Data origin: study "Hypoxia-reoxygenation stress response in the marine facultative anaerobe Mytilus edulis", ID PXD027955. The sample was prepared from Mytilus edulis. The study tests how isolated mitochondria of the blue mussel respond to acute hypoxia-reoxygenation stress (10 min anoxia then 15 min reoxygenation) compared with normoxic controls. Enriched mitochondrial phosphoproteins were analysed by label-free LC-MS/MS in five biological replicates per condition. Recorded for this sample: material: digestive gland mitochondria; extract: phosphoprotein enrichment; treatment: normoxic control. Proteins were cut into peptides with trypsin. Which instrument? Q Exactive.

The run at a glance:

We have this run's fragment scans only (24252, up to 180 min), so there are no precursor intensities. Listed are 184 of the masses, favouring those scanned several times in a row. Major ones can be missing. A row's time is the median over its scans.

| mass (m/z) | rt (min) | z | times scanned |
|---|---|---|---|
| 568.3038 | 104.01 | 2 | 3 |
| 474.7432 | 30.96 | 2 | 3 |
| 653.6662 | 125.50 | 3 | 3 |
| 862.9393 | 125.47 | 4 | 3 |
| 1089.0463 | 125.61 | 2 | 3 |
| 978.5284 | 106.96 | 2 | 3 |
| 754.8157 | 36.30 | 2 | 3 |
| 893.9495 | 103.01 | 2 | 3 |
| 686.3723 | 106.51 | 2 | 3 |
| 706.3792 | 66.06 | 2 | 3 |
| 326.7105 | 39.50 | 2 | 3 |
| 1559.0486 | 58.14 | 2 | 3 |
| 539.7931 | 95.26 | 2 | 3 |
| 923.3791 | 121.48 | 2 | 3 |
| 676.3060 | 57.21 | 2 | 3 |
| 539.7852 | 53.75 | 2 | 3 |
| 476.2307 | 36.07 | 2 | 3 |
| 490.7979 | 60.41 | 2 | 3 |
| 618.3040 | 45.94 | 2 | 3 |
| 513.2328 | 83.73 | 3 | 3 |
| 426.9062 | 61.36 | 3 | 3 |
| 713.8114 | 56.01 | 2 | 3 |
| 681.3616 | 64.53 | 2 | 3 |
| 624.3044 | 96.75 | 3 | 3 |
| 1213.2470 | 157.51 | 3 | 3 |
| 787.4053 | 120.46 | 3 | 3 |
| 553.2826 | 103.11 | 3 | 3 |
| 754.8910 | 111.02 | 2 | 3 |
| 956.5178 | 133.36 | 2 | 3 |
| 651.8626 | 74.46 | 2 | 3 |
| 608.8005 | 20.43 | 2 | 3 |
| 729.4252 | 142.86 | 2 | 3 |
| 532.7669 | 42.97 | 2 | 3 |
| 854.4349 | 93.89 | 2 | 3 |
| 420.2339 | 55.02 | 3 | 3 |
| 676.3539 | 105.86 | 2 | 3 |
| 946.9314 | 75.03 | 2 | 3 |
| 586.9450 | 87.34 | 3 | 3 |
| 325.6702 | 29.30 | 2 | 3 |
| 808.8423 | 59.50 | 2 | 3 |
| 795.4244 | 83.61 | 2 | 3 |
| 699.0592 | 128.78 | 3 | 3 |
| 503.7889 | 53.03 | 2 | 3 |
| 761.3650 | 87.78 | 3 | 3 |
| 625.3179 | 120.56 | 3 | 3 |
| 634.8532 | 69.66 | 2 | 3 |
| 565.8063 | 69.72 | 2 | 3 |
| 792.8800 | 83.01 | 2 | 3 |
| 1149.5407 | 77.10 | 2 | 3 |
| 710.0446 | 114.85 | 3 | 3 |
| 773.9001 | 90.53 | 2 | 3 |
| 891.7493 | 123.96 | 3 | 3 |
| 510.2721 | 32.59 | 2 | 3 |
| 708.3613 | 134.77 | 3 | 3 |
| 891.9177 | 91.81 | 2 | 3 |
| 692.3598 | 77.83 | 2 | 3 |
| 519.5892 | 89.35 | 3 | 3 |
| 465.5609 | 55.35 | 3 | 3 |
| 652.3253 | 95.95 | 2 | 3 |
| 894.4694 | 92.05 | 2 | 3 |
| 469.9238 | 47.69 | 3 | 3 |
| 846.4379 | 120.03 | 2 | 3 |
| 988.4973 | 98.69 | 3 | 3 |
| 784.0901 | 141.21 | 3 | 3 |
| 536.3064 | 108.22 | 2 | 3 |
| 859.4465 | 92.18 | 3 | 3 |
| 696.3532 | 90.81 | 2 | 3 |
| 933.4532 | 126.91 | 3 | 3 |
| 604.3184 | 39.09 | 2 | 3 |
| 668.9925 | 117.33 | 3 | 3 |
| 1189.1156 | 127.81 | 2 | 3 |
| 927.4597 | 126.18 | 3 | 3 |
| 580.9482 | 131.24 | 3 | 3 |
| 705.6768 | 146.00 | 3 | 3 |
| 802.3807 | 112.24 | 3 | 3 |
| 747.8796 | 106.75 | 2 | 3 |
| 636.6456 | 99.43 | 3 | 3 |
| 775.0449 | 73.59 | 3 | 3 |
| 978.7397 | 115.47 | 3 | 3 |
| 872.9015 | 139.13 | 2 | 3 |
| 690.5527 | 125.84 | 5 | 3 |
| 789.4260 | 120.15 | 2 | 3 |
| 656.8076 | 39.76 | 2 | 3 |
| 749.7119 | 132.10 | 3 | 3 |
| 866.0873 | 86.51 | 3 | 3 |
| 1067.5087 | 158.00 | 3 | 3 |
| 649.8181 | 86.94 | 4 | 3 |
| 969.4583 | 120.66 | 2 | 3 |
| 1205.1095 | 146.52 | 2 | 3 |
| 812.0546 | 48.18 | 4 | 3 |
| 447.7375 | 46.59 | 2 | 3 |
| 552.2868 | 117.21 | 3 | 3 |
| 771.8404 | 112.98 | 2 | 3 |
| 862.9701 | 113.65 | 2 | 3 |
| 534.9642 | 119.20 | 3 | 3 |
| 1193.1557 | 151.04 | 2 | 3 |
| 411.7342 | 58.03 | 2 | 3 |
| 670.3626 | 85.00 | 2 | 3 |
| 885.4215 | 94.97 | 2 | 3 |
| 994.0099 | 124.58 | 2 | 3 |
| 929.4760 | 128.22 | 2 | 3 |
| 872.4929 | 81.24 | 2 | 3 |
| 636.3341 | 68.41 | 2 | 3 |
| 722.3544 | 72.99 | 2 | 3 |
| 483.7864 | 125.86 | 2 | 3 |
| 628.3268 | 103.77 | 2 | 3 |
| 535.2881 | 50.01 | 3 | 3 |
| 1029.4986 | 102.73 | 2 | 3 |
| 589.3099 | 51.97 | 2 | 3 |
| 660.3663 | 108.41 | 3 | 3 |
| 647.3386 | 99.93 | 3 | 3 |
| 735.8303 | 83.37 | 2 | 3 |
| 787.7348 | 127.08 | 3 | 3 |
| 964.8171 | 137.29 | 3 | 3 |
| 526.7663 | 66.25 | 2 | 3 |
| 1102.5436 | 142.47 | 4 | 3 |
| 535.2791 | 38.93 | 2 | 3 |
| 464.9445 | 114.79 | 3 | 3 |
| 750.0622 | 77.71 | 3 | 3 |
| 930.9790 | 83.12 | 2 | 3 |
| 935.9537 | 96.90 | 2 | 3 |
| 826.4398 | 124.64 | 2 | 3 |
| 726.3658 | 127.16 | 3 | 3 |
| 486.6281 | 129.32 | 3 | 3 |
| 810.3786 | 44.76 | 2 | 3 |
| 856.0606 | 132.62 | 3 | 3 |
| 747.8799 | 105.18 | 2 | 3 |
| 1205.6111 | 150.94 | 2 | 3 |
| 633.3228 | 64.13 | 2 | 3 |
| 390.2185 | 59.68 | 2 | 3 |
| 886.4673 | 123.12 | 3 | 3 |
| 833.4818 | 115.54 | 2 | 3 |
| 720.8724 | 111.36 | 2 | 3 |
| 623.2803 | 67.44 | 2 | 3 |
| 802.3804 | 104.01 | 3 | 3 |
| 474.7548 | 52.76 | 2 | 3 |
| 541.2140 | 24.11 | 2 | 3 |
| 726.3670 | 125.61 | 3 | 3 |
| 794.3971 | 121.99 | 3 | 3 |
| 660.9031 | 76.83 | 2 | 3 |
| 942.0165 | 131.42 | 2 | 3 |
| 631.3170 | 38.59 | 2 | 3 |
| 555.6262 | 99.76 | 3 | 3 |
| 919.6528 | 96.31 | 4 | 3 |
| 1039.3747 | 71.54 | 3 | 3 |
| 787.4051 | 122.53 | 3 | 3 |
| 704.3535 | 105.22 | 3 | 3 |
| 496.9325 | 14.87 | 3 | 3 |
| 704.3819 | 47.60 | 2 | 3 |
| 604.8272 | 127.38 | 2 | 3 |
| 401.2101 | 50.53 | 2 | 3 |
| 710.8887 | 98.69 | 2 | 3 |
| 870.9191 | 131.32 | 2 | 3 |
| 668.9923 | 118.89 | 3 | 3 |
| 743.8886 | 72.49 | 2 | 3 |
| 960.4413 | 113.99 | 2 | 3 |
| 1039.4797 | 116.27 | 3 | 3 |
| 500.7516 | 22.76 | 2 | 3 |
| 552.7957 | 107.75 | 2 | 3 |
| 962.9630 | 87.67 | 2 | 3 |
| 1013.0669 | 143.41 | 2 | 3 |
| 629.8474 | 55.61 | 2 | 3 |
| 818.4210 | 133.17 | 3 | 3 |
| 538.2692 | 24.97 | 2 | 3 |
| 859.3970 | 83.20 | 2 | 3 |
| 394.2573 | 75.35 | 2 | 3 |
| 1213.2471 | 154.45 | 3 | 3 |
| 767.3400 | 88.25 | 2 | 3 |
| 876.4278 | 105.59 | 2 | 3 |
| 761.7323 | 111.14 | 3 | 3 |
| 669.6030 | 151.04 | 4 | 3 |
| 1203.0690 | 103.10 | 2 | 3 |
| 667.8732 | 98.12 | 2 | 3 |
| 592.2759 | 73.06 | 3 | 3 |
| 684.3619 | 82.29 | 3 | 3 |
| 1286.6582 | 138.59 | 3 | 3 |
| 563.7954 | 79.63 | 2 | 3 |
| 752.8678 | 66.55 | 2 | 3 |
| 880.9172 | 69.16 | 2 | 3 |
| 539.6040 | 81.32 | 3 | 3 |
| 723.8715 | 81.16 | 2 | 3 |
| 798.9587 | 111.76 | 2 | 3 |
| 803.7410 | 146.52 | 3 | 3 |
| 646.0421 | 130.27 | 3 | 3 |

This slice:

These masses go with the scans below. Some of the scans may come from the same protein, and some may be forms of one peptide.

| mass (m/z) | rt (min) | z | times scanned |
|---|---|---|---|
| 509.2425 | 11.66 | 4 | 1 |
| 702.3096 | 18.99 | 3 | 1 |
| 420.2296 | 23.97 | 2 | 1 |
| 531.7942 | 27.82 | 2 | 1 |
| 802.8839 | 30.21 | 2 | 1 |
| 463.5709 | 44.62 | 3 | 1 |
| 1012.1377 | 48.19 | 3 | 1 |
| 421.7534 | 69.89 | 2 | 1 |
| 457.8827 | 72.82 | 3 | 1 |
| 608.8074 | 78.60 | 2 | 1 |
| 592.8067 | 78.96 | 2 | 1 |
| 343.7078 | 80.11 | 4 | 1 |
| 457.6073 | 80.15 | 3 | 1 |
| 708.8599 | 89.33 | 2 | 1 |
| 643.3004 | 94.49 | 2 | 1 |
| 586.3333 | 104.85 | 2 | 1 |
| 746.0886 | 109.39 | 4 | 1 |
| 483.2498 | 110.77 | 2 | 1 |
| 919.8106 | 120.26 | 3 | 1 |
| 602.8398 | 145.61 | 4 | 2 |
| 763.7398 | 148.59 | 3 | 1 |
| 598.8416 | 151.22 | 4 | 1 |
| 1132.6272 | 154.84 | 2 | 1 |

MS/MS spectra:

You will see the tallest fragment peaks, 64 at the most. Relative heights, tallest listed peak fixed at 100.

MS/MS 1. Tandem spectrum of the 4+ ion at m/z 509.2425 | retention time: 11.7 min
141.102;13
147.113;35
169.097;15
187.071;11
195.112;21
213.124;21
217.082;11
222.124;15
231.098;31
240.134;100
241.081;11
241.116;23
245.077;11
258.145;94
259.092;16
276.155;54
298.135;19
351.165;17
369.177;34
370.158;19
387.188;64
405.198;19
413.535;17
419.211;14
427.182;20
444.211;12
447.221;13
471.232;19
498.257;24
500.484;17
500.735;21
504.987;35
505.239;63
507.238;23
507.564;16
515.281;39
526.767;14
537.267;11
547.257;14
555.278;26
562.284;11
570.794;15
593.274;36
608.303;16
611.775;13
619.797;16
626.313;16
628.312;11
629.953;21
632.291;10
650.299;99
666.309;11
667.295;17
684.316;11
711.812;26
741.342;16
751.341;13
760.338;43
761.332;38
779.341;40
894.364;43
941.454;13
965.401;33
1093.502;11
Best match: KEEKPAEEKADEGSTEEK
How sure: near certain, 99%
Source protein: NAD-dependent epimerase/dehydratase domain-containing protein (MEDL_32712, A0A8S3SEA7)
Marked peaks:
  141.102 int. PA-CO
  147.113 y1
  169.097 int. PA
  187.071 int. AD
  217.082 int. DE-CO
  231.098 int. TE
  240.134 b2-H2O
  241.081 int. EE-H2O
  241.116 b2-NH3
  245.077 int. DE
  258.145 b2
  259.092 int. EE
  276.155 y2
  369.177 b3-H2O
  370.158 b3-NH3
  387.188 b3
  405.198 y3
  419.211 b11³⁺
  427.182 int. PAEE
  444.211 int. EKAD
  471.232 b8²⁺
  498.257 b4-NH3
  504.987 parent-NH3⁴⁺
  505.239 parent-NH3⁴⁺ 13C
  515.281 b4
  526.767 b9-NH3²⁺
  547.257 y10²⁺
  555.278 int. PAEEK
  562.284 b10-NH3²⁺
  570.794 b10²⁺
  593.274 y5
  611.775 y11²⁺
  619.797 b11-NH3²⁺
  626.313 int. PAEEKA
  628.312 b11²⁺
  629.953 b17³⁺
  632.291 y6-H2O
  650.299 y6
  667.295 y12-H2O²⁺
  684.316 b12-NH3²⁺
  711.812 y13²⁺
  751.341 y14-H2O²⁺
  760.338 y14²⁺
  761.332 y7-H2O
  779.341 y7
  894.364 y8
  941.454 b8
  965.401 y9
  1093.502 y10

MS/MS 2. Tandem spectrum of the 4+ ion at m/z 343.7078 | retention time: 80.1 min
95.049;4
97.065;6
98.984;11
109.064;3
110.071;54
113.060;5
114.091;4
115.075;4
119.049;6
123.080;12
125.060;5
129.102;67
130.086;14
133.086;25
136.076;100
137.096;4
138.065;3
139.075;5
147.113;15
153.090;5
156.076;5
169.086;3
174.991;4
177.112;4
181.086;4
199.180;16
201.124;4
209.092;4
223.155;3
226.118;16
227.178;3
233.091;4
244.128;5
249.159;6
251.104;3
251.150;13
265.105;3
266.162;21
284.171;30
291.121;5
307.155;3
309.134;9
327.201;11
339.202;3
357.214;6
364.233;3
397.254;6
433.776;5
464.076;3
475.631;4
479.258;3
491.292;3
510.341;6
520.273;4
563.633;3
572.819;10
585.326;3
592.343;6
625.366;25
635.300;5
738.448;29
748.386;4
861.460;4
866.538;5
Best match: ILYDKLDILHK with an M+1 precursor
How sure: near certain, 99%
Source protein: T-complex protein 1 subunit eta (MEDL_37744, A0A8S3SY81)
Marked peaks:
  110.071 immonium H
  129.102 y1-H2O
  130.086 y1-NH3
  136.076 immonium Y
  147.113 y1
  199.180 a2
  223.155 int. LH-CO
  227.178 b2
  244.128 int. DK
  251.150 int. LH
  266.162 y2-H2O
  284.171 y2
  339.202 parent-NH3⁴⁺
  357.214 int. DKL
  364.233 int. ILH
  397.254 y3
  433.776 y7²⁺
  479.258 int. DILH
  491.292 y8²⁺
  510.341 y4
  520.273 int. LYDK
  572.819 y9²⁺
  625.366 y5
  738.448 y6
  861.460 b7
  866.538 y7

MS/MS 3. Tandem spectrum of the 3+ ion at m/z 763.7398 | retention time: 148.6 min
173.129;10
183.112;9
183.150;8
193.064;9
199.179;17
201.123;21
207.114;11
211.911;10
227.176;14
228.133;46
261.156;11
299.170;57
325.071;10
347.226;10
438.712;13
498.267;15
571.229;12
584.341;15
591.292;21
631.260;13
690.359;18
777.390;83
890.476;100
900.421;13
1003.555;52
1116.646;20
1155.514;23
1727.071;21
Best match: INAITAAAEASC[+57.0215]LILSVDETVK
How sure: very likely, 90%
Source protein: T-complex protein 1 subunit eta (MEDL_37744, A0A8S3SY81)
Marked peaks:
  173.129 int. LS-CO
  183.112 int. LS-H2O
  199.179 int. LI-CO
  201.123 int. LS
  227.176 int. LI
  228.133 b2
  299.170 b3
  347.226 y3
  584.341 b6
  591.292 y5
  690.359 y6
  777.390 y7
  890.476 y8
  1003.555 y9
  1116.646 y10
  1155.514 b12-H2O

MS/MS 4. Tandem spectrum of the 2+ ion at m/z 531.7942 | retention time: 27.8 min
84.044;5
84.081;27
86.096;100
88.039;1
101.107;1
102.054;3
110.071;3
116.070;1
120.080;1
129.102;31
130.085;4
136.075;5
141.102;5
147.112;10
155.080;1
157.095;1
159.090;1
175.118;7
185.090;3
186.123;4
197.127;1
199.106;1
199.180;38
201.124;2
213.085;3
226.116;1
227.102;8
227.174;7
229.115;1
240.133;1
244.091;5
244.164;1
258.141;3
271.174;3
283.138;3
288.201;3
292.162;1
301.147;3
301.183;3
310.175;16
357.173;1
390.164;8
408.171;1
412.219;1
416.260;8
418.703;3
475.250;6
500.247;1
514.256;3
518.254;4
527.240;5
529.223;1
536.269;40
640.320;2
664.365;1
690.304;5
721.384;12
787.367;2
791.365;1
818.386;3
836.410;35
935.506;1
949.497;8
Best match: IIDGKPEYK
How sure: near certain, 99%
Source protein: Mitochondrial 2-oxoglutarate/malate carrier protein (MEDL_28930, A0A8S3S3E6)
Marked peaks:
  84.044 immonium E-H2O
  84.081 immonium K-NH3
  86.096 immonium L/I
  88.039 immonium D
  101.107 immonium K
  102.054 immonium E
  129.102 y1-H2O
  130.085 y1-NH3
  136.075 immonium Y
  147.112 y1
  186.123 int. GK
  199.106 int. PE-CO
  199.180 a2
  201.124 int. ID-CO
  227.102 int. PE
  227.174 b2
  229.115 int. ID
  292.162 y2-H2O
  301.147 int. DGK
  310.175 y2
  390.164 int. PEY
  412.219 int. GKPE
  475.250 y8²⁺
  518.254 y4-H2O
  536.269 y4
  664.365 y5
  721.384 y6
  836.410 y7
  949.497 y8

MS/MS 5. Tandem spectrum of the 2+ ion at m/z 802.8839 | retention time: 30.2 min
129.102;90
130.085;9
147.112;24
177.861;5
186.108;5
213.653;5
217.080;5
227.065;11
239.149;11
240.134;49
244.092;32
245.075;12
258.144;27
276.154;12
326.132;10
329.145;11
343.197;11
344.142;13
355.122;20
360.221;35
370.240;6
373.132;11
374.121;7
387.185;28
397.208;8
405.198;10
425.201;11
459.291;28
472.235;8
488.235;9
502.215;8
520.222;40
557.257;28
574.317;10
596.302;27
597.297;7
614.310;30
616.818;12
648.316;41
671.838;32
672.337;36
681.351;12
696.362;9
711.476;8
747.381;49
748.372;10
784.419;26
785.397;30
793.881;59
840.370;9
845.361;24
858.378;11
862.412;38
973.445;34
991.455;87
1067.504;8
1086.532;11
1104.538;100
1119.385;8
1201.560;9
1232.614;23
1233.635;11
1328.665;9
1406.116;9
Best match: EDQKIEDVKDEEK
How sure: near certain, 99%
Source protein: NAD-dependent epimerase/dehydratase domain-containing protein (MEDL_32712, A0A8S3SEA7)
Marked peaks:
  129.102 y1-H2O
  130.085 y1-NH3
  147.112 y1
  217.080 a2
  227.065 b2-H2O
  244.092 int. DQ
  245.075 b2
  258.144 y2-H2O
  276.154 y2
  326.132 int. EDV-H2O
  343.197 int. DVK
  344.142 int. EDV
  355.122 b3-H2O
  370.240 int. QKI
  373.132 b3
  387.185 y3-H2O
  405.198 y3
  472.235 int. EDVK
  502.215 y4-H2O
  520.222 y4
  596.302 b5-H2O
  614.310 b5
  616.818 y10²⁺
  648.316 y5
  671.838 y11-H2O²⁺
  672.337 y11-NH3²⁺
  747.381 y6
  793.881 parent-H2O²⁺
  840.370 b7-H2O
  858.378 b7
  862.412 y7
  973.445 y8-H2O
  991.455 y8
  1086.532 y9-H2O
  1104.538 y9
  1232.614 y10

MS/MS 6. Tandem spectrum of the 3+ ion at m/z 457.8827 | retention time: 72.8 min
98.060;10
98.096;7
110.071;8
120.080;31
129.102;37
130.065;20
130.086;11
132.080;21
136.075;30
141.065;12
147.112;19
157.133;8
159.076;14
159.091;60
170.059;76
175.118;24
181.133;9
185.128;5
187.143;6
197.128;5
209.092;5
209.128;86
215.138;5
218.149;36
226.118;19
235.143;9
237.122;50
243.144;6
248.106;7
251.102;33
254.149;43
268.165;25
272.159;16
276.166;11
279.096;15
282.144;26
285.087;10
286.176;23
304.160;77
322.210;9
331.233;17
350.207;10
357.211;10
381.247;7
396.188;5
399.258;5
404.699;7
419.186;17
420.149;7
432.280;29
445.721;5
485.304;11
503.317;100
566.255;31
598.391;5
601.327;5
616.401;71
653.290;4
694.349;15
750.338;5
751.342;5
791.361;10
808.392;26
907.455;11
Best match: WDYVNKFDER
How sure: near certain, 99%
Source protein: Dermatopontin (MEDL_51546, A0A8S3U5T7)
Marked peaks:
  120.080 immonium F
  136.075 immonium Y
  159.091 immonium W
  175.118 y1
  304.160 y2
  396.188 y6-NH3²⁺
  404.699 y6²⁺
  419.186 y3
  445.721 y7-NH3²⁺
  566.255 y4
  694.349 y5
  791.361 y6-NH3
  808.392 y6
  907.455 y7

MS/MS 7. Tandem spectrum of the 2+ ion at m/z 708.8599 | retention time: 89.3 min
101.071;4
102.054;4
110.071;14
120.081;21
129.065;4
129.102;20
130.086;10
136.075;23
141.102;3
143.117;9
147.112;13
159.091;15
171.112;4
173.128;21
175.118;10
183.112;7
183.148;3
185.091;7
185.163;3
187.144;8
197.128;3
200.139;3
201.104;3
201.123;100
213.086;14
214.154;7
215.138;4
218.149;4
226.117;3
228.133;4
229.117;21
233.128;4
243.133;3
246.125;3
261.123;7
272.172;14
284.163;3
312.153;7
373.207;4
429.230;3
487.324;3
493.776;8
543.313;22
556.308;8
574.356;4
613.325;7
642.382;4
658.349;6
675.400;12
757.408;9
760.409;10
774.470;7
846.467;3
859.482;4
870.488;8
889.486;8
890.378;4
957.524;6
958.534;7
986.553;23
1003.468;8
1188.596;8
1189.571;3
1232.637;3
Best match: DISDPDVTSINIK
How sure: very likely, 90%
Source protein: AP-1 complex subunit gamma (MEDL_22521, A0A8S3RJH4)
Marked peaks:
  129.102 y1-H2O
  130.086 y1-NH3
  147.112 y1
  201.123 a2
  229.117 b2
  312.153 int. PDV
  487.324 y4
  493.776 y9²⁺
  574.356 y5
  675.400 y6
  774.470 y7
  889.486 y8
  986.553 y9
  1188.596 y11

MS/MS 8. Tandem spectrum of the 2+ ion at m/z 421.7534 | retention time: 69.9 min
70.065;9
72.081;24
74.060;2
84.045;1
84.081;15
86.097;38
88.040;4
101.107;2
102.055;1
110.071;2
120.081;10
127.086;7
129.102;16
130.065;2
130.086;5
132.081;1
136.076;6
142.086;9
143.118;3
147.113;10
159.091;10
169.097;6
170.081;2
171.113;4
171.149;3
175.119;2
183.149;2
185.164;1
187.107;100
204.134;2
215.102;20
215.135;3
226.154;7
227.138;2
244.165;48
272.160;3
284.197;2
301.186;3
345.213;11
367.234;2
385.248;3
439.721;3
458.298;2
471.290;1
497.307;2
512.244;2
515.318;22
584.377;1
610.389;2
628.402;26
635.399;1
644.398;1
Best match: DVLGITPK
How sure: near certain, 99%
Source protein: NAD-dependent epimerase/dehydratase domain-containing protein (MEDL_32712, A0A8S3SEA7)
Marked peaks:
  70.065 immonium P
  72.081 immonium V
  74.060 immonium T
  84.081 immonium K-NH3
  86.097 immonium L/I
  88.040 a1
  101.107 immonium K
  129.102 y1-H2O
  130.086 y1-NH3
  143.118 int. LG-CO
  147.113 y1
  171.113 int. LG
  187.107 a2
  215.102 b2
  226.154 y2-H2O
  227.138 y2-NH3
  244.165 y2
  272.160 int. GIT
  284.197 int. LGI
  345.213 y3
  458.298 y4
  497.307 y5-H2O
  515.318 y5
  610.389 y6-H2O
  628.402 y6

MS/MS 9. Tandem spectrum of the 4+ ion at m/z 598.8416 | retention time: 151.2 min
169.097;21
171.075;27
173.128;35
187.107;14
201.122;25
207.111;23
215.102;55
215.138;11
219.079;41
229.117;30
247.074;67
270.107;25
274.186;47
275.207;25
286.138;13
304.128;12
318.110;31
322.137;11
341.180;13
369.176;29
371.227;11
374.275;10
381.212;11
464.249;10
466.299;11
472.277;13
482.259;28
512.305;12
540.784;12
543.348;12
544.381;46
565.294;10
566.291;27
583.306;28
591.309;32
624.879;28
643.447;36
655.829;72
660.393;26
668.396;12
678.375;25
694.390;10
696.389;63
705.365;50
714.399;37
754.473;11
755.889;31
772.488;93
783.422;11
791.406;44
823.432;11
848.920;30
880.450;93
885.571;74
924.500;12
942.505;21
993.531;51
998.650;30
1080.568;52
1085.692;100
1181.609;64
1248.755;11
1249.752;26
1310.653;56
Best match: EIKETLIDMAYSLIEVGLVKK
How sure: near certain, 99%
Source protein: NAD-dependent epimerase/dehydratase domain-containing protein (MEDL_32712, A0A8S3SEA7)
Marked peaks:
  215.138 a2
  275.207 y2
  304.128 int. AYS-H2O
  318.110 int. DMA
  322.137 int. AYS
  371.227 b3
  374.275 y3
  472.277 int. IKET
  482.259 b4-H2O
  543.348 y10²⁺
  544.381 y5
  583.306 b5-H2O
  624.879 y11²⁺
  643.447 y6
  660.393 y12²⁺
  696.389 b6-H2O
  714.399 b6
  754.473 y7-H2O
  772.488 y7
  783.422 y14²⁺
  885.571 y8
  924.500 b8-H2O
  942.505 b8
  998.650 y9
  1085.692 y10
  1248.755 y11
Looks chimeric with: VDATVETSLGEKYEVR (3+), giving b2 215.102, y2 274.186, b3 286.138, y4 566.291, y6 823.432, y7 880.450, y8 993.531, y9 1080.568, y10 1181.609, y11 1310.653

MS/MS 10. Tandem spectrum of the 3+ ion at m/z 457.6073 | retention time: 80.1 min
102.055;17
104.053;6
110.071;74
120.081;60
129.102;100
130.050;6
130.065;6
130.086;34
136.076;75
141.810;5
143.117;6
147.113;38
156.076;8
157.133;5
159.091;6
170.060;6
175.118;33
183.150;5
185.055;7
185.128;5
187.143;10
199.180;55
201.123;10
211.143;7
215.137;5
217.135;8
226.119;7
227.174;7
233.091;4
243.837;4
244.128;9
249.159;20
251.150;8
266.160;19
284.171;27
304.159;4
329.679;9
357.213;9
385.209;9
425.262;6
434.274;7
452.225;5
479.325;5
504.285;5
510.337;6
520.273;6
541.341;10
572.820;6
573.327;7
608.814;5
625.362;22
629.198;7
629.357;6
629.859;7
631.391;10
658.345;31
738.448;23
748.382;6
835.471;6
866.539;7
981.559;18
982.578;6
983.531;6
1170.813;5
Best match: ILYDKLDILHK
How sure: near certain, 99%
Source protein: T-complex protein 1 subunit eta (MEDL_37744, A0A8S3SY81)
Marked peaks:
  110.071 immonium H
  129.102 y1-H2O
  130.086 y1-NH3
  136.076 immonium Y
  147.113 y1
  199.180 a2
  227.174 b2
  244.128 int. DK
  251.150 int. LH
  266.160 y2-H2O
  284.171 y2
  357.213 int. DKL
  425.262 y7-NH3²⁺
  510.337 y4
  520.273 int. LYDK
  572.820 y9²⁺
  573.327 y9²⁺ 13C
  625.362 y5
  629.357 y10²⁺
  629.859 y10²⁺ 13C
  738.448 y6
  866.539 y7
  981.559 y8

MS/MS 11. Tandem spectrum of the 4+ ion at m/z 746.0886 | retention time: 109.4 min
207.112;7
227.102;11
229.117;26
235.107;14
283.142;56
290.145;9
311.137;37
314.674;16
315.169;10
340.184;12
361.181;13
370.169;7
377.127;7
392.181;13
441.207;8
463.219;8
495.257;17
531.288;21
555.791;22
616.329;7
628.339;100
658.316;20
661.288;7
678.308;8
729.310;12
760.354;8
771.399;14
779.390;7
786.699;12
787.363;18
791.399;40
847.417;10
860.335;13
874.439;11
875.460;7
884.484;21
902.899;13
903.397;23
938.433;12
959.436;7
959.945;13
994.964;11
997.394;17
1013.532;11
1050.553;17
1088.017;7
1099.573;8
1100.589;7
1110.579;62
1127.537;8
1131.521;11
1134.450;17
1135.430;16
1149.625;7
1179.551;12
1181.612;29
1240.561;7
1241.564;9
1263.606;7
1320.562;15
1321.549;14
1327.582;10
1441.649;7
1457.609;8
Best match: IDFSC[+57.0215]PSGQAISFIHSVHHDYYEDR with an M+1 precursor
How sure: near certain, 98%
Source protein: Dermatopontin (MEDL_51546, A0A8S3U5T7)
Marked peaks:
  229.117 b2
  290.145 y2
  463.219 b4
  729.310 y11²⁺
  786.699 y20³⁺
  860.335 y6
  902.899 y14²⁺
  903.397 y14²⁺ 13C
  959.436 y15²⁺
  959.945 y15²⁺ 13C
  994.964 y16²⁺
  997.394 y7
  1134.450 y8
  1179.551 y20²⁺
  1320.562 y10
  1457.609 y11

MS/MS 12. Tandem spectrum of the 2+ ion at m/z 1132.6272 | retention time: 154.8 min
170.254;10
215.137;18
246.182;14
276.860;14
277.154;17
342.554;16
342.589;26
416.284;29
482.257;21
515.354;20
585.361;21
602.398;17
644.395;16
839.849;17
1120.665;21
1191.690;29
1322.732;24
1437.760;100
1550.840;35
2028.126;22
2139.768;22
Compared with scan 9, this peptide measures about 128.10 Da lighter. Shifted by that mass: that scan's y3 to 246.182 (y2 here), y5 to 416.284 (y4 here), y6 to 515.354 (y5 here), y7 to 644.395 (y6 here), y11 to 1120.665 (y10 here).
Best match: EIKETLIDMAYSLIEVGLVK
How sure: very likely, 90%
Source protein: NAD-dependent epimerase/dehydratase domain-containing protein (MEDL_32712, A0A8S3SEA7)
Marked peaks:
  215.137 a2
  246.182 y2
  416.284 y4
  482.257 b4-H2O
  515.354 y5
  644.395 y6
  1120.665 y10
  1191.690 y11
  1322.732 y12
  1437.760 y13
  1550.840 y14

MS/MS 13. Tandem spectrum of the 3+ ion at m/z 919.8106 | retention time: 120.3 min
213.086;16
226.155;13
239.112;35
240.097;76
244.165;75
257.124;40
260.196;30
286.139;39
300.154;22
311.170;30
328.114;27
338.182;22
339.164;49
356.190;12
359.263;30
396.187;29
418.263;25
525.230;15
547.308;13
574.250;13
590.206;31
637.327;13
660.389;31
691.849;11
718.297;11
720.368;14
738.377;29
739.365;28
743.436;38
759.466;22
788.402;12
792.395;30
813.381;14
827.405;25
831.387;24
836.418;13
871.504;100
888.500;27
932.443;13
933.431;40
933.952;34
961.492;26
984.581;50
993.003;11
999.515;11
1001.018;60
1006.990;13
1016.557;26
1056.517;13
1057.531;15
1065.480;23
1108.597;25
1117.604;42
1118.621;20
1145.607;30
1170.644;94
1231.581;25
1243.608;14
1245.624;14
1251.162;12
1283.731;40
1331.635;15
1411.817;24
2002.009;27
Best match: QQVGELTPDDFDKLGELGAGNGGVVLK with an M+1 precursor
How sure: very likely, 90%
Source protein: mitogen-activated protein kinase kinase (MEDL_66956, A0A8S3VCR2)
Marked peaks:
  213.086 int. PD
  239.112 b2-H2O
  240.097 b2-NH3
  257.124 b2
  260.196 y2
  286.139 int. VGE
  300.154 int. GEL
  328.114 int. PDD
  338.182 b3-H2O
  339.164 b3-NH3
  356.190 b3
  359.263 y3
  396.187 b4-NH3
  525.230 b5-NH3
  590.206 int. PDDFD
  637.327 b6-H2O
  718.297 int. PDDFDK
  738.377 b7-H2O
  739.365 b7-NH3
  743.436 y8
  813.381 b15-H2O²⁺
  836.418 b8-NH3
  871.504 y10
  984.581 y11
  1001.018 y20²⁺
  1065.480 b10-H2O
  1170.644 y13
  1283.731 y14
  1411.817 y15

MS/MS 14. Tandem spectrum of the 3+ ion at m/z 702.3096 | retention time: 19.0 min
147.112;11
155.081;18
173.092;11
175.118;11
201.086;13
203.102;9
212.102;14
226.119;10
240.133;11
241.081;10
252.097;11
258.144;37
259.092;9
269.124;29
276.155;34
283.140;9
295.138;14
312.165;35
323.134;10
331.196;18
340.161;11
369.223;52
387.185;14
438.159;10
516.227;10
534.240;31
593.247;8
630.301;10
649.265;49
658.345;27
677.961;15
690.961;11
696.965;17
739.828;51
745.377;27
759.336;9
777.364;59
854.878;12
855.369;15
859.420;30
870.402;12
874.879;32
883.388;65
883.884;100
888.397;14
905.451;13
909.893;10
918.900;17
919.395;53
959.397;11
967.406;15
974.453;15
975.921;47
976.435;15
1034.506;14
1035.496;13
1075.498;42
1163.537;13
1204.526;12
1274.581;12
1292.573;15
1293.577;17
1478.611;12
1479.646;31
Best match: GPNAGTEGEEEEKKDEEEK
How sure: near certain, 99%
Source protein: NAD-dependent epimerase/dehydratase domain-containing protein (MEDL_32712, A0A8S3SEA7)
Marked peaks:
  147.112 y1
  155.081 b2
  203.102 y3²⁺
  212.102 int. PN
  241.081 int. EE-H2O
  252.097 b3-NH3
  258.144 y2-H2O
  259.092 int. EE
  269.124 b3
  276.155 y2
  283.140 int. PNA
  312.165 a4
  323.134 b4-NH3
  340.161 b4
  387.185 y3-H2O
  516.227 y4-H2O
  534.240 y4
  649.265 y5
  739.828 y12²⁺
  777.364 y6
  854.878 y14²⁺
  874.879 y15-NH3²⁺
  883.388 y15²⁺
  883.884 y15²⁺ 13C
  905.451 y7
  909.893 y16-H2O²⁺
  918.900 y16²⁺
  967.406 y17-NH3²⁺
  975.921 y17²⁺
  1034.506 y8
  1163.537 y9
  1274.581 y10-H2O
  1292.573 y10
  1293.577 y10 13C
Looks chimeric with: AEETDNSSTTPPR (2+), giving y1 175.118, b2 201.086, y3 369.223, y7 745.377, y8 859.420, y9 974.453, y10 1075.498

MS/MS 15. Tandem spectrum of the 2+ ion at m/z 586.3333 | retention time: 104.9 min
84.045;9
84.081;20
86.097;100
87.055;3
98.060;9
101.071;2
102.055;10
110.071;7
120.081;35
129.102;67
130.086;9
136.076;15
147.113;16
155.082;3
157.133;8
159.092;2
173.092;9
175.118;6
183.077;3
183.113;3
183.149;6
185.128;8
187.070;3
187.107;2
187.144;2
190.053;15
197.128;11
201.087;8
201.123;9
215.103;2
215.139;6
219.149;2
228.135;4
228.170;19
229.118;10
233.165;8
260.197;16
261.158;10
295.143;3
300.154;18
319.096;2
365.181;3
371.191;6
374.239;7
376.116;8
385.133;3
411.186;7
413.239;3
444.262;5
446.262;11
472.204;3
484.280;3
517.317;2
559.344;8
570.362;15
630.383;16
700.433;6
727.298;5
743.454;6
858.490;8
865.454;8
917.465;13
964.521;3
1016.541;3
Best match: EALDLAIADIK
How sure: near certain, 99%
Source protein: Amyloid-beta A4 protein-binding family A member 1,Amyloid-beta A4 protein-binding family A member 3,Protein lin-10,Amyloid-beta A4 protein-binding family A member 2 (MEDL_37199, A0A8S3SZ58)
Marked peaks:
  84.045 immonium E-H2O
  84.081 immonium K-NH3
  86.097 immonium L/I
  102.055 a1
  129.102 y1-H2O
  130.086 y1-NH3
  147.113 y1
  173.092 a2
  183.077 b2-H2O
  201.087 b2
  260.197 y2
  300.154 int. ALD
  371.191 int. AIAD
  411.186 b4-H2O
  413.239 int. ALDL
  446.262 y4
  559.344 y5
  630.383 y6
  858.490 y8

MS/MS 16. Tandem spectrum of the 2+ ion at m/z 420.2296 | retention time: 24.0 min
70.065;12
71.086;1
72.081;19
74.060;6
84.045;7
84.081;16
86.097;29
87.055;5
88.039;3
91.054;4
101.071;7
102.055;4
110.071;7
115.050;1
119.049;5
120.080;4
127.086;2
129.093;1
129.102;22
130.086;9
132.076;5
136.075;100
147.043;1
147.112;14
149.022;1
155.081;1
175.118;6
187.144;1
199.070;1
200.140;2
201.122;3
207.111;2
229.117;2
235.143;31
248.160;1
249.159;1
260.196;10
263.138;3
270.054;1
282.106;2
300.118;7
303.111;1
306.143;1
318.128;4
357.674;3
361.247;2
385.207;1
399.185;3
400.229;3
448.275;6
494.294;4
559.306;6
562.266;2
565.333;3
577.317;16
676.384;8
Best match: YVESTIK
How sure: near certain, 98%
Source protein: Cytochrome P450 (MEDL_37324, A0A8S3SZS5)
Marked peaks:
  72.081 immonium V
  74.060 immonium T
  84.045 immonium E-H2O
  84.081 immonium K-NH3
  86.097 immonium L/I
  102.055 immonium E
  129.102 y1-H2O
  130.086 y1-NH3
  136.075 immonium Y
  147.112 y1
  201.122 int. VE-CO
  229.117 int. VE
  235.143 a2
  260.196 y2
  263.138 b2
  300.118 int. EST-H2O
  318.128 int. EST
  361.247 y3
  448.275 y4
  559.306 y5-H2O
  577.317 y5
  676.384 y6

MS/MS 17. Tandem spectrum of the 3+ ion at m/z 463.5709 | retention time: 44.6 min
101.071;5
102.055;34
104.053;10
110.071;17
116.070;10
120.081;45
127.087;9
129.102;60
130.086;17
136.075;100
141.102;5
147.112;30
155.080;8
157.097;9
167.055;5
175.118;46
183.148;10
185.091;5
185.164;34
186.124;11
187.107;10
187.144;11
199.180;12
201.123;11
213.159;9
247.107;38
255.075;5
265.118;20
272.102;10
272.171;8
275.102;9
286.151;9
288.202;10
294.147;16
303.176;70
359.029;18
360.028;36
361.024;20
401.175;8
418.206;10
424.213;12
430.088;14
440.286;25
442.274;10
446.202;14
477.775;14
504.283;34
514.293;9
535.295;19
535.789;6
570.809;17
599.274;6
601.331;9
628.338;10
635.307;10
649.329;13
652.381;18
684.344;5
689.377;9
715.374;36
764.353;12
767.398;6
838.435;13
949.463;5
Best match: M[+15.9949]TADGRLPIDQR
How sure: near certain, 99%
Source protein: Mitochondrial 2-oxoglutarate/malate carrier protein (MEDL_28930, A0A8S3S3E6)
Marked peaks:
  101.071 immonium Q
  104.053 immonium M
  175.118 y1
  185.091 b2-CH4SO
  286.151 y2-NH3
  303.176 y2
  401.175 y3-NH3
  418.206 y3
  477.775 y8²⁺
  535.295 y9²⁺
  570.809 y10²⁺
  599.274 b11-NH3²⁺
  628.338 y5

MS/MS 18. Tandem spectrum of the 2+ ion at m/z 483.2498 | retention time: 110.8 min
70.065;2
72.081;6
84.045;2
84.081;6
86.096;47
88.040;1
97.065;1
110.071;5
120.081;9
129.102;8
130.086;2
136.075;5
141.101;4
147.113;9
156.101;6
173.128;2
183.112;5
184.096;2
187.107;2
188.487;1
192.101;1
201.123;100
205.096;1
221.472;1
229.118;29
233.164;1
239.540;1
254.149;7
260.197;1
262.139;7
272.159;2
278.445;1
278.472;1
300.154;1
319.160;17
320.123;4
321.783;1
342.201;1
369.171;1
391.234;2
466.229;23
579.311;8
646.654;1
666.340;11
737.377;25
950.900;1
Best match: DLASIFGDK
How sure: near certain, 99%
Source protein: mitogen-activated protein kinase kinase (MEDL_66956, A0A8S3VCR2)
Marked peaks:
  84.081 immonium K-NH3
  86.096 immonium L/I
  88.040 a1
  120.081 immonium F
  129.102 y1-H2O
  130.086 y1-NH3
  147.113 y1
  201.123 a2
  205.096 int. FG
  229.118 b2
  262.139 y2
  272.159 a3
  300.154 b3
  319.160 y3
  320.123 int. FGD
  466.229 y4
  579.311 y5
  666.340 y6
  737.377 y7

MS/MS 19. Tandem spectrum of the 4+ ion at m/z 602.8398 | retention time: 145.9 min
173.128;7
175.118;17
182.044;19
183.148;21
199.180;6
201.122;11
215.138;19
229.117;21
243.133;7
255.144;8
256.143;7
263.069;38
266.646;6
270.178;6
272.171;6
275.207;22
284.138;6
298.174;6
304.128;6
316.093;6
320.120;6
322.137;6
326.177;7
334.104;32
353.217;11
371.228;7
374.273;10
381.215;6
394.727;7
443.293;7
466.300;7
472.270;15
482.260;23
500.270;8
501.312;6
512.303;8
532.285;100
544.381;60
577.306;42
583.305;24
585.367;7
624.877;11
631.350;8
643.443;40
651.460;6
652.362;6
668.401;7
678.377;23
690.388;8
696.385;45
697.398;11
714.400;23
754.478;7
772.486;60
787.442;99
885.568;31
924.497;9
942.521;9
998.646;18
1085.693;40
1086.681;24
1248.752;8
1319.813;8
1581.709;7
Compared with scan 9, the neutral mass is about 15.99 Da heavier. Shared peaks include that scan's y5, y6, y7, y8, y9, y10, y11 and y11²⁺.
Best match: EIKETLIDM[+15.9949]AYSLIEVGLVKK
How sure: near certain, 99%
Source protein: NAD-dependent epimerase/dehydratase domain-containing protein (MEDL_32712, A0A8S3SEA7)
Marked peaks:
  173.128 int. SL-CO
  201.122 int. SL
  215.138 a2
  229.117 int. ID
  243.133 b2
  263.069 int. DM[+15.9949]
  270.178 int. VGL
  275.207 y2
  304.128 int. AYS-H2O
  322.137 int. AYS
  334.104 int. DM[+15.9949]A
  353.217 b3-H2O
  371.228 b3
  374.273 y3
  443.293 y8²⁺
  482.260 b4-H2O
  500.270 b4
  544.381 y5
  583.305 b5-H2O
  624.877 y11²⁺
  643.443 y6
  696.385 b6-H2O
  714.400 b6
  754.478 y7-H2O
  772.486 y7
  885.568 y8
  924.497 b8-H2O
  942.521 b8
  998.646 y9
  1085.693 y10
  1248.752 y11
  1319.813 y12

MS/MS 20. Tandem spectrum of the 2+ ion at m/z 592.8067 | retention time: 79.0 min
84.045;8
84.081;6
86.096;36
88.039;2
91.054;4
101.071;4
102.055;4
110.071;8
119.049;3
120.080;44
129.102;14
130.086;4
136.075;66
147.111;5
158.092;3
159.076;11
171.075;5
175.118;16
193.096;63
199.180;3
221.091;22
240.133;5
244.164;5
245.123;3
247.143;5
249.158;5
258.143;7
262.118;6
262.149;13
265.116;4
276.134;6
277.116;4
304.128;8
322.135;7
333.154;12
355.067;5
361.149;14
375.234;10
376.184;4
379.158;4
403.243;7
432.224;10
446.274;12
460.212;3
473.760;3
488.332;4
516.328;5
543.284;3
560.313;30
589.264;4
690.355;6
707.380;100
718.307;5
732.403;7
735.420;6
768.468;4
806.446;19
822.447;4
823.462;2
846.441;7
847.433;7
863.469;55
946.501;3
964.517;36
Best match: GYTGVFNAISR
How sure: near certain, 99%
Source protein: Mitochondrial 2-oxoglutarate/malate carrier protein (MEDL_28930, A0A8S3S3E6)
Marked peaks:
  86.096 immonium L/I
  120.080 immonium F
  136.075 immonium Y
  158.092 y1-NH3
  159.076 int. TG
  175.118 y1
  193.096 a2
  221.091 b2
  240.133 int. TGV-H2O
  245.123 y2-NH3
  247.143 int. VF
  258.143 int. TGV
  262.118 int. FN
  262.149 y2
  265.116 int. YT
  304.128 b3-H2O
  322.135 b3
  333.154 int. FNA
  361.149 b4-H2O
  375.234 y3
  379.158 b4
  432.224 int. VFNA
  446.274 y4
  460.212 b5-H2O
  473.760 y9-H2O²⁺
  543.284 y5-NH3
  560.313 y5
  690.355 y6-NH3
  707.380 y6
  806.446 y7
  846.441 y8-NH3
  863.469 y8
  946.501 y9-H2O
  964.517 y9

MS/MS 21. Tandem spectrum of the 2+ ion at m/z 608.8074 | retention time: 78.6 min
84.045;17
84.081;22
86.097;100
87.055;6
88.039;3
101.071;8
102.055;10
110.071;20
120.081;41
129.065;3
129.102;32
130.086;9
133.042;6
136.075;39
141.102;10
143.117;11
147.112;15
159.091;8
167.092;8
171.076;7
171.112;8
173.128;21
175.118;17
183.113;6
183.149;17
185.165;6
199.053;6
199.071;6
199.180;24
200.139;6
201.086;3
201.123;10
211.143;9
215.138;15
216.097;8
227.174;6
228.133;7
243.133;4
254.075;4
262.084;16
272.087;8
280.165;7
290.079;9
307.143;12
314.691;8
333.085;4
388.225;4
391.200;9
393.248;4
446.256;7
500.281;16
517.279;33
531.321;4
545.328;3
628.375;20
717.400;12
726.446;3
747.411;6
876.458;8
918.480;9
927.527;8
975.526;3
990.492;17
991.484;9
Best match: C[+57.0215]EPISIPLC[+57.0215]K
How sure: near certain, 99%
Source protein: FZD1_7 (MEDL_68453, A0A8S3VPJ7)
Marked peaks:
  84.045 immonium E-H2O
  84.081 immonium K-NH3
  86.097 immonium L/I
  102.055 immonium E
  129.102 y1-H2O
  130.086 y1-NH3
  133.042 a1
  147.112 y1
  262.084 a2
  290.079 b2
  307.143 y2
  517.279 y4
  717.400 y6
  927.527 y8

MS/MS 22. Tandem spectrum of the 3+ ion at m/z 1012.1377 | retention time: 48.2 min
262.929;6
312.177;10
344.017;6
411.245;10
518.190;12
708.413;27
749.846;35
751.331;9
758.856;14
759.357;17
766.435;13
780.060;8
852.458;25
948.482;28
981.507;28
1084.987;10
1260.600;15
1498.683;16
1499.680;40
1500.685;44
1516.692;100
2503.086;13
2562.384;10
Best match: no reliable match

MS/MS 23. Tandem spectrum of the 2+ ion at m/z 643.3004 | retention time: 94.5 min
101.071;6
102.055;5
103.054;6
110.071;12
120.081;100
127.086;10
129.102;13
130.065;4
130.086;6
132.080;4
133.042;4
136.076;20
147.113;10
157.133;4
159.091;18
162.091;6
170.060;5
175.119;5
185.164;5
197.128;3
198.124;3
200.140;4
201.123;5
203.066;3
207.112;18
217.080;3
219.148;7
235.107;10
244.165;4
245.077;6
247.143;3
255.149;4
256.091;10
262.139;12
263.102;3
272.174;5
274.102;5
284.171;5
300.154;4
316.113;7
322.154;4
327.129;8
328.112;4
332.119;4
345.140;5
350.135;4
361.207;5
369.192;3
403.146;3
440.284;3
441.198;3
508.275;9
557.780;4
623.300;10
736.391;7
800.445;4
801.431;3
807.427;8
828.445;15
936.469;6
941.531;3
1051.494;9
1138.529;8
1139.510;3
Best match: FSDEAIDFVDK
How sure: near certain, 99%
Source protein: mitogen-activated protein kinase kinase (MEDL_66956, A0A8S3VCR2)
Marked peaks:
  102.055 immonium E
  120.081 immonium F
  129.102 y1-H2O
  130.086 y1-NH3
  147.113 y1
  203.066 int. SD
  207.112 a2
  217.080 int. DE-CO
  219.148 int. FV-CO
  235.107 b2
  245.077 int. DE
  247.143 int. FV
  262.139 y2
  263.102 int. DF
  300.154 int. AID
  316.113 int. DEA
  332.119 b3-H2O
  350.135 b3
  361.207 y3
  403.146 int. SDEA
  508.275 y4
  623.300 y5
  736.391 y6
  807.427 y7
  936.469 y8
  1051.494 y9
  1138.529 y10

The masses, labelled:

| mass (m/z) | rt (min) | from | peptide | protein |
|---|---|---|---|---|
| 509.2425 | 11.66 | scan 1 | KEEKPAEEKADEGSTEEK | NAD-dependent epimerase/dehydratase domain-containing protein (A0A8S3SEA7) |
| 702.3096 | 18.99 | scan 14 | GPNAGTEGEEEEKKDEEEK | NAD-dependent epimerase/dehydratase domain-containing protein (A0A8S3SEA7) |
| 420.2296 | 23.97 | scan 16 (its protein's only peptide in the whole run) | YVESTIK | Cytochrome P450 (A0A8S3SZS5) (rests on one peptide) |
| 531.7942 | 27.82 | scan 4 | IIDGKPEYK | Mitochondrial 2-oxoglutarate/malate carrier protein (A0A8S3S3E6) |
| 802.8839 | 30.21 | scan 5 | EDQKIEDVKDEEK | NAD-dependent epimerase/dehydratase domain-containing protein (A0A8S3SEA7) |
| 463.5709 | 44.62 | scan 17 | M[+15.9949]TADGRLPIDQR | Mitochondrial 2-oxoglutarate/malate carrier protein (A0A8S3S3E6) |
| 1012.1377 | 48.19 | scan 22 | not assigned | - |
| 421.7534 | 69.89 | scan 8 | DVLGITPK | NAD-dependent epimerase/dehydratase domain-containing protein (A0A8S3SEA7) |
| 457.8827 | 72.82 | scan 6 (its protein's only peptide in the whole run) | WDYVNKFDER | Dermatopontin (A0A8S3U5T7) (rests on one peptide) |
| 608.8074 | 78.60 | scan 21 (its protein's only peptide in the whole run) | C[+57.0215]EPISIPLC[+57.0215]K | FZD1_7 (A0A8S3VPJ7) (rests on one peptide) |
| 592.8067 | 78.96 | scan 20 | GYTGVFNAISR | Mitochondrial 2-oxoglutarate/malate carrier protein (A0A8S3S3E6) |
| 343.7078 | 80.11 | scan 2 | ILYDKLDILHK with an M+1 precursor | T-complex protein 1 subunit eta (A0A8S3SY81) |
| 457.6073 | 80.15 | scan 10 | ILYDKLDILHK | T-complex protein 1 subunit eta (A0A8S3SY81) |
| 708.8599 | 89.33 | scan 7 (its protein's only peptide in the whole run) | DISDPDVTSINIK | AP-1 complex subunit gamma (A0A8S3RJH4) (rests on one peptide) |
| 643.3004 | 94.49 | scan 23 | FSDEAIDFVDK | mitogen-activated protein kinase kinase (A0A8S3VCR2) |
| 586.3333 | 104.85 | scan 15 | EALDLAIADIK | Amyloid-beta A4 protein-binding family A member 1,Amyloid-beta A4 protein-binding family A member 3,Protein lin-10,Amyloid-beta A4 protein-binding family A member 2 (A0A8S3SZ58) |
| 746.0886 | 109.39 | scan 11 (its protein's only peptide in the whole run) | IDFSC[+57.0215]PSGQAISFIHSVHHDYYEDR with an M+1 precursor | Dermatopontin (A0A8S3U5T7) (rests on one peptide) |
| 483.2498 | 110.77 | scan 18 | DLASIFGDK | mitogen-activated protein kinase kinase (A0A8S3VCR2) |
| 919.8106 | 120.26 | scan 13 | QQVGELTPDDFDKLGELGAGNGGVVLK with an M+1 precursor | mitogen-activated protein kinase kinase (A0A8S3VCR2) |
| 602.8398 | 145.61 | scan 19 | EIKETLIDM[+15.9949]AYSLIEVGLVKK | NAD-dependent epimerase/dehydratase domain-containing protein (A0A8S3SEA7) |
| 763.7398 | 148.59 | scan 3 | INAITAAAEASC[+57.0215]LILSVDETVK | T-complex protein 1 subunit eta (A0A8S3SY81) |
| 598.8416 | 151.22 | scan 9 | EIKETLIDMAYSLIEVGLVKK | NAD-dependent epimerase/dehydratase domain-containing protein (A0A8S3SEA7) |
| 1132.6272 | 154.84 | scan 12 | EIKETLIDMAYSLIEVGLVK | NAD-dependent epimerase/dehydratase domain-containing protein (A0A8S3SEA7) |

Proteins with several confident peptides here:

- Scans 1, 5, 8, 9, 12, 14 and 19: 6 peptides of NAD-dependent epimerase/dehydratase domain-containing protein (MEDL_32712, A0A8S3SEA7). These scans cover residues 323-351, 357-375, 405-417 and 431-448 of its 450 residues.
- Scans 2, 3 and 10: 2 peptides of T-complex protein 1 subunit eta (MEDL_37744, A0A8S3SY81). These scans cover residues 272-282 and 499-520 of its 542 residues.
- Scans 4, 17 and 20: 3 peptides of Mitochondrial 2-oxoglutarate/malate carrier protein (MEDL_28930, A0A8S3S3E6). These scans cover residues 136-147, 149-159 and 241-249 of its 306 residues.
- Scans 6 and 11: 2 peptides of Dermatopontin (MEDL_51546, A0A8S3U5T7). These scans cover residues 19-53 of its 173 residues.
- Scans 13, 18 and 23: 3 peptides of mitogen-activated protein kinase kinase (MEDL_66956, A0A8S3VCR2). These scans cover residues 77-103, 289-297 and 356-366 of its 435 residues.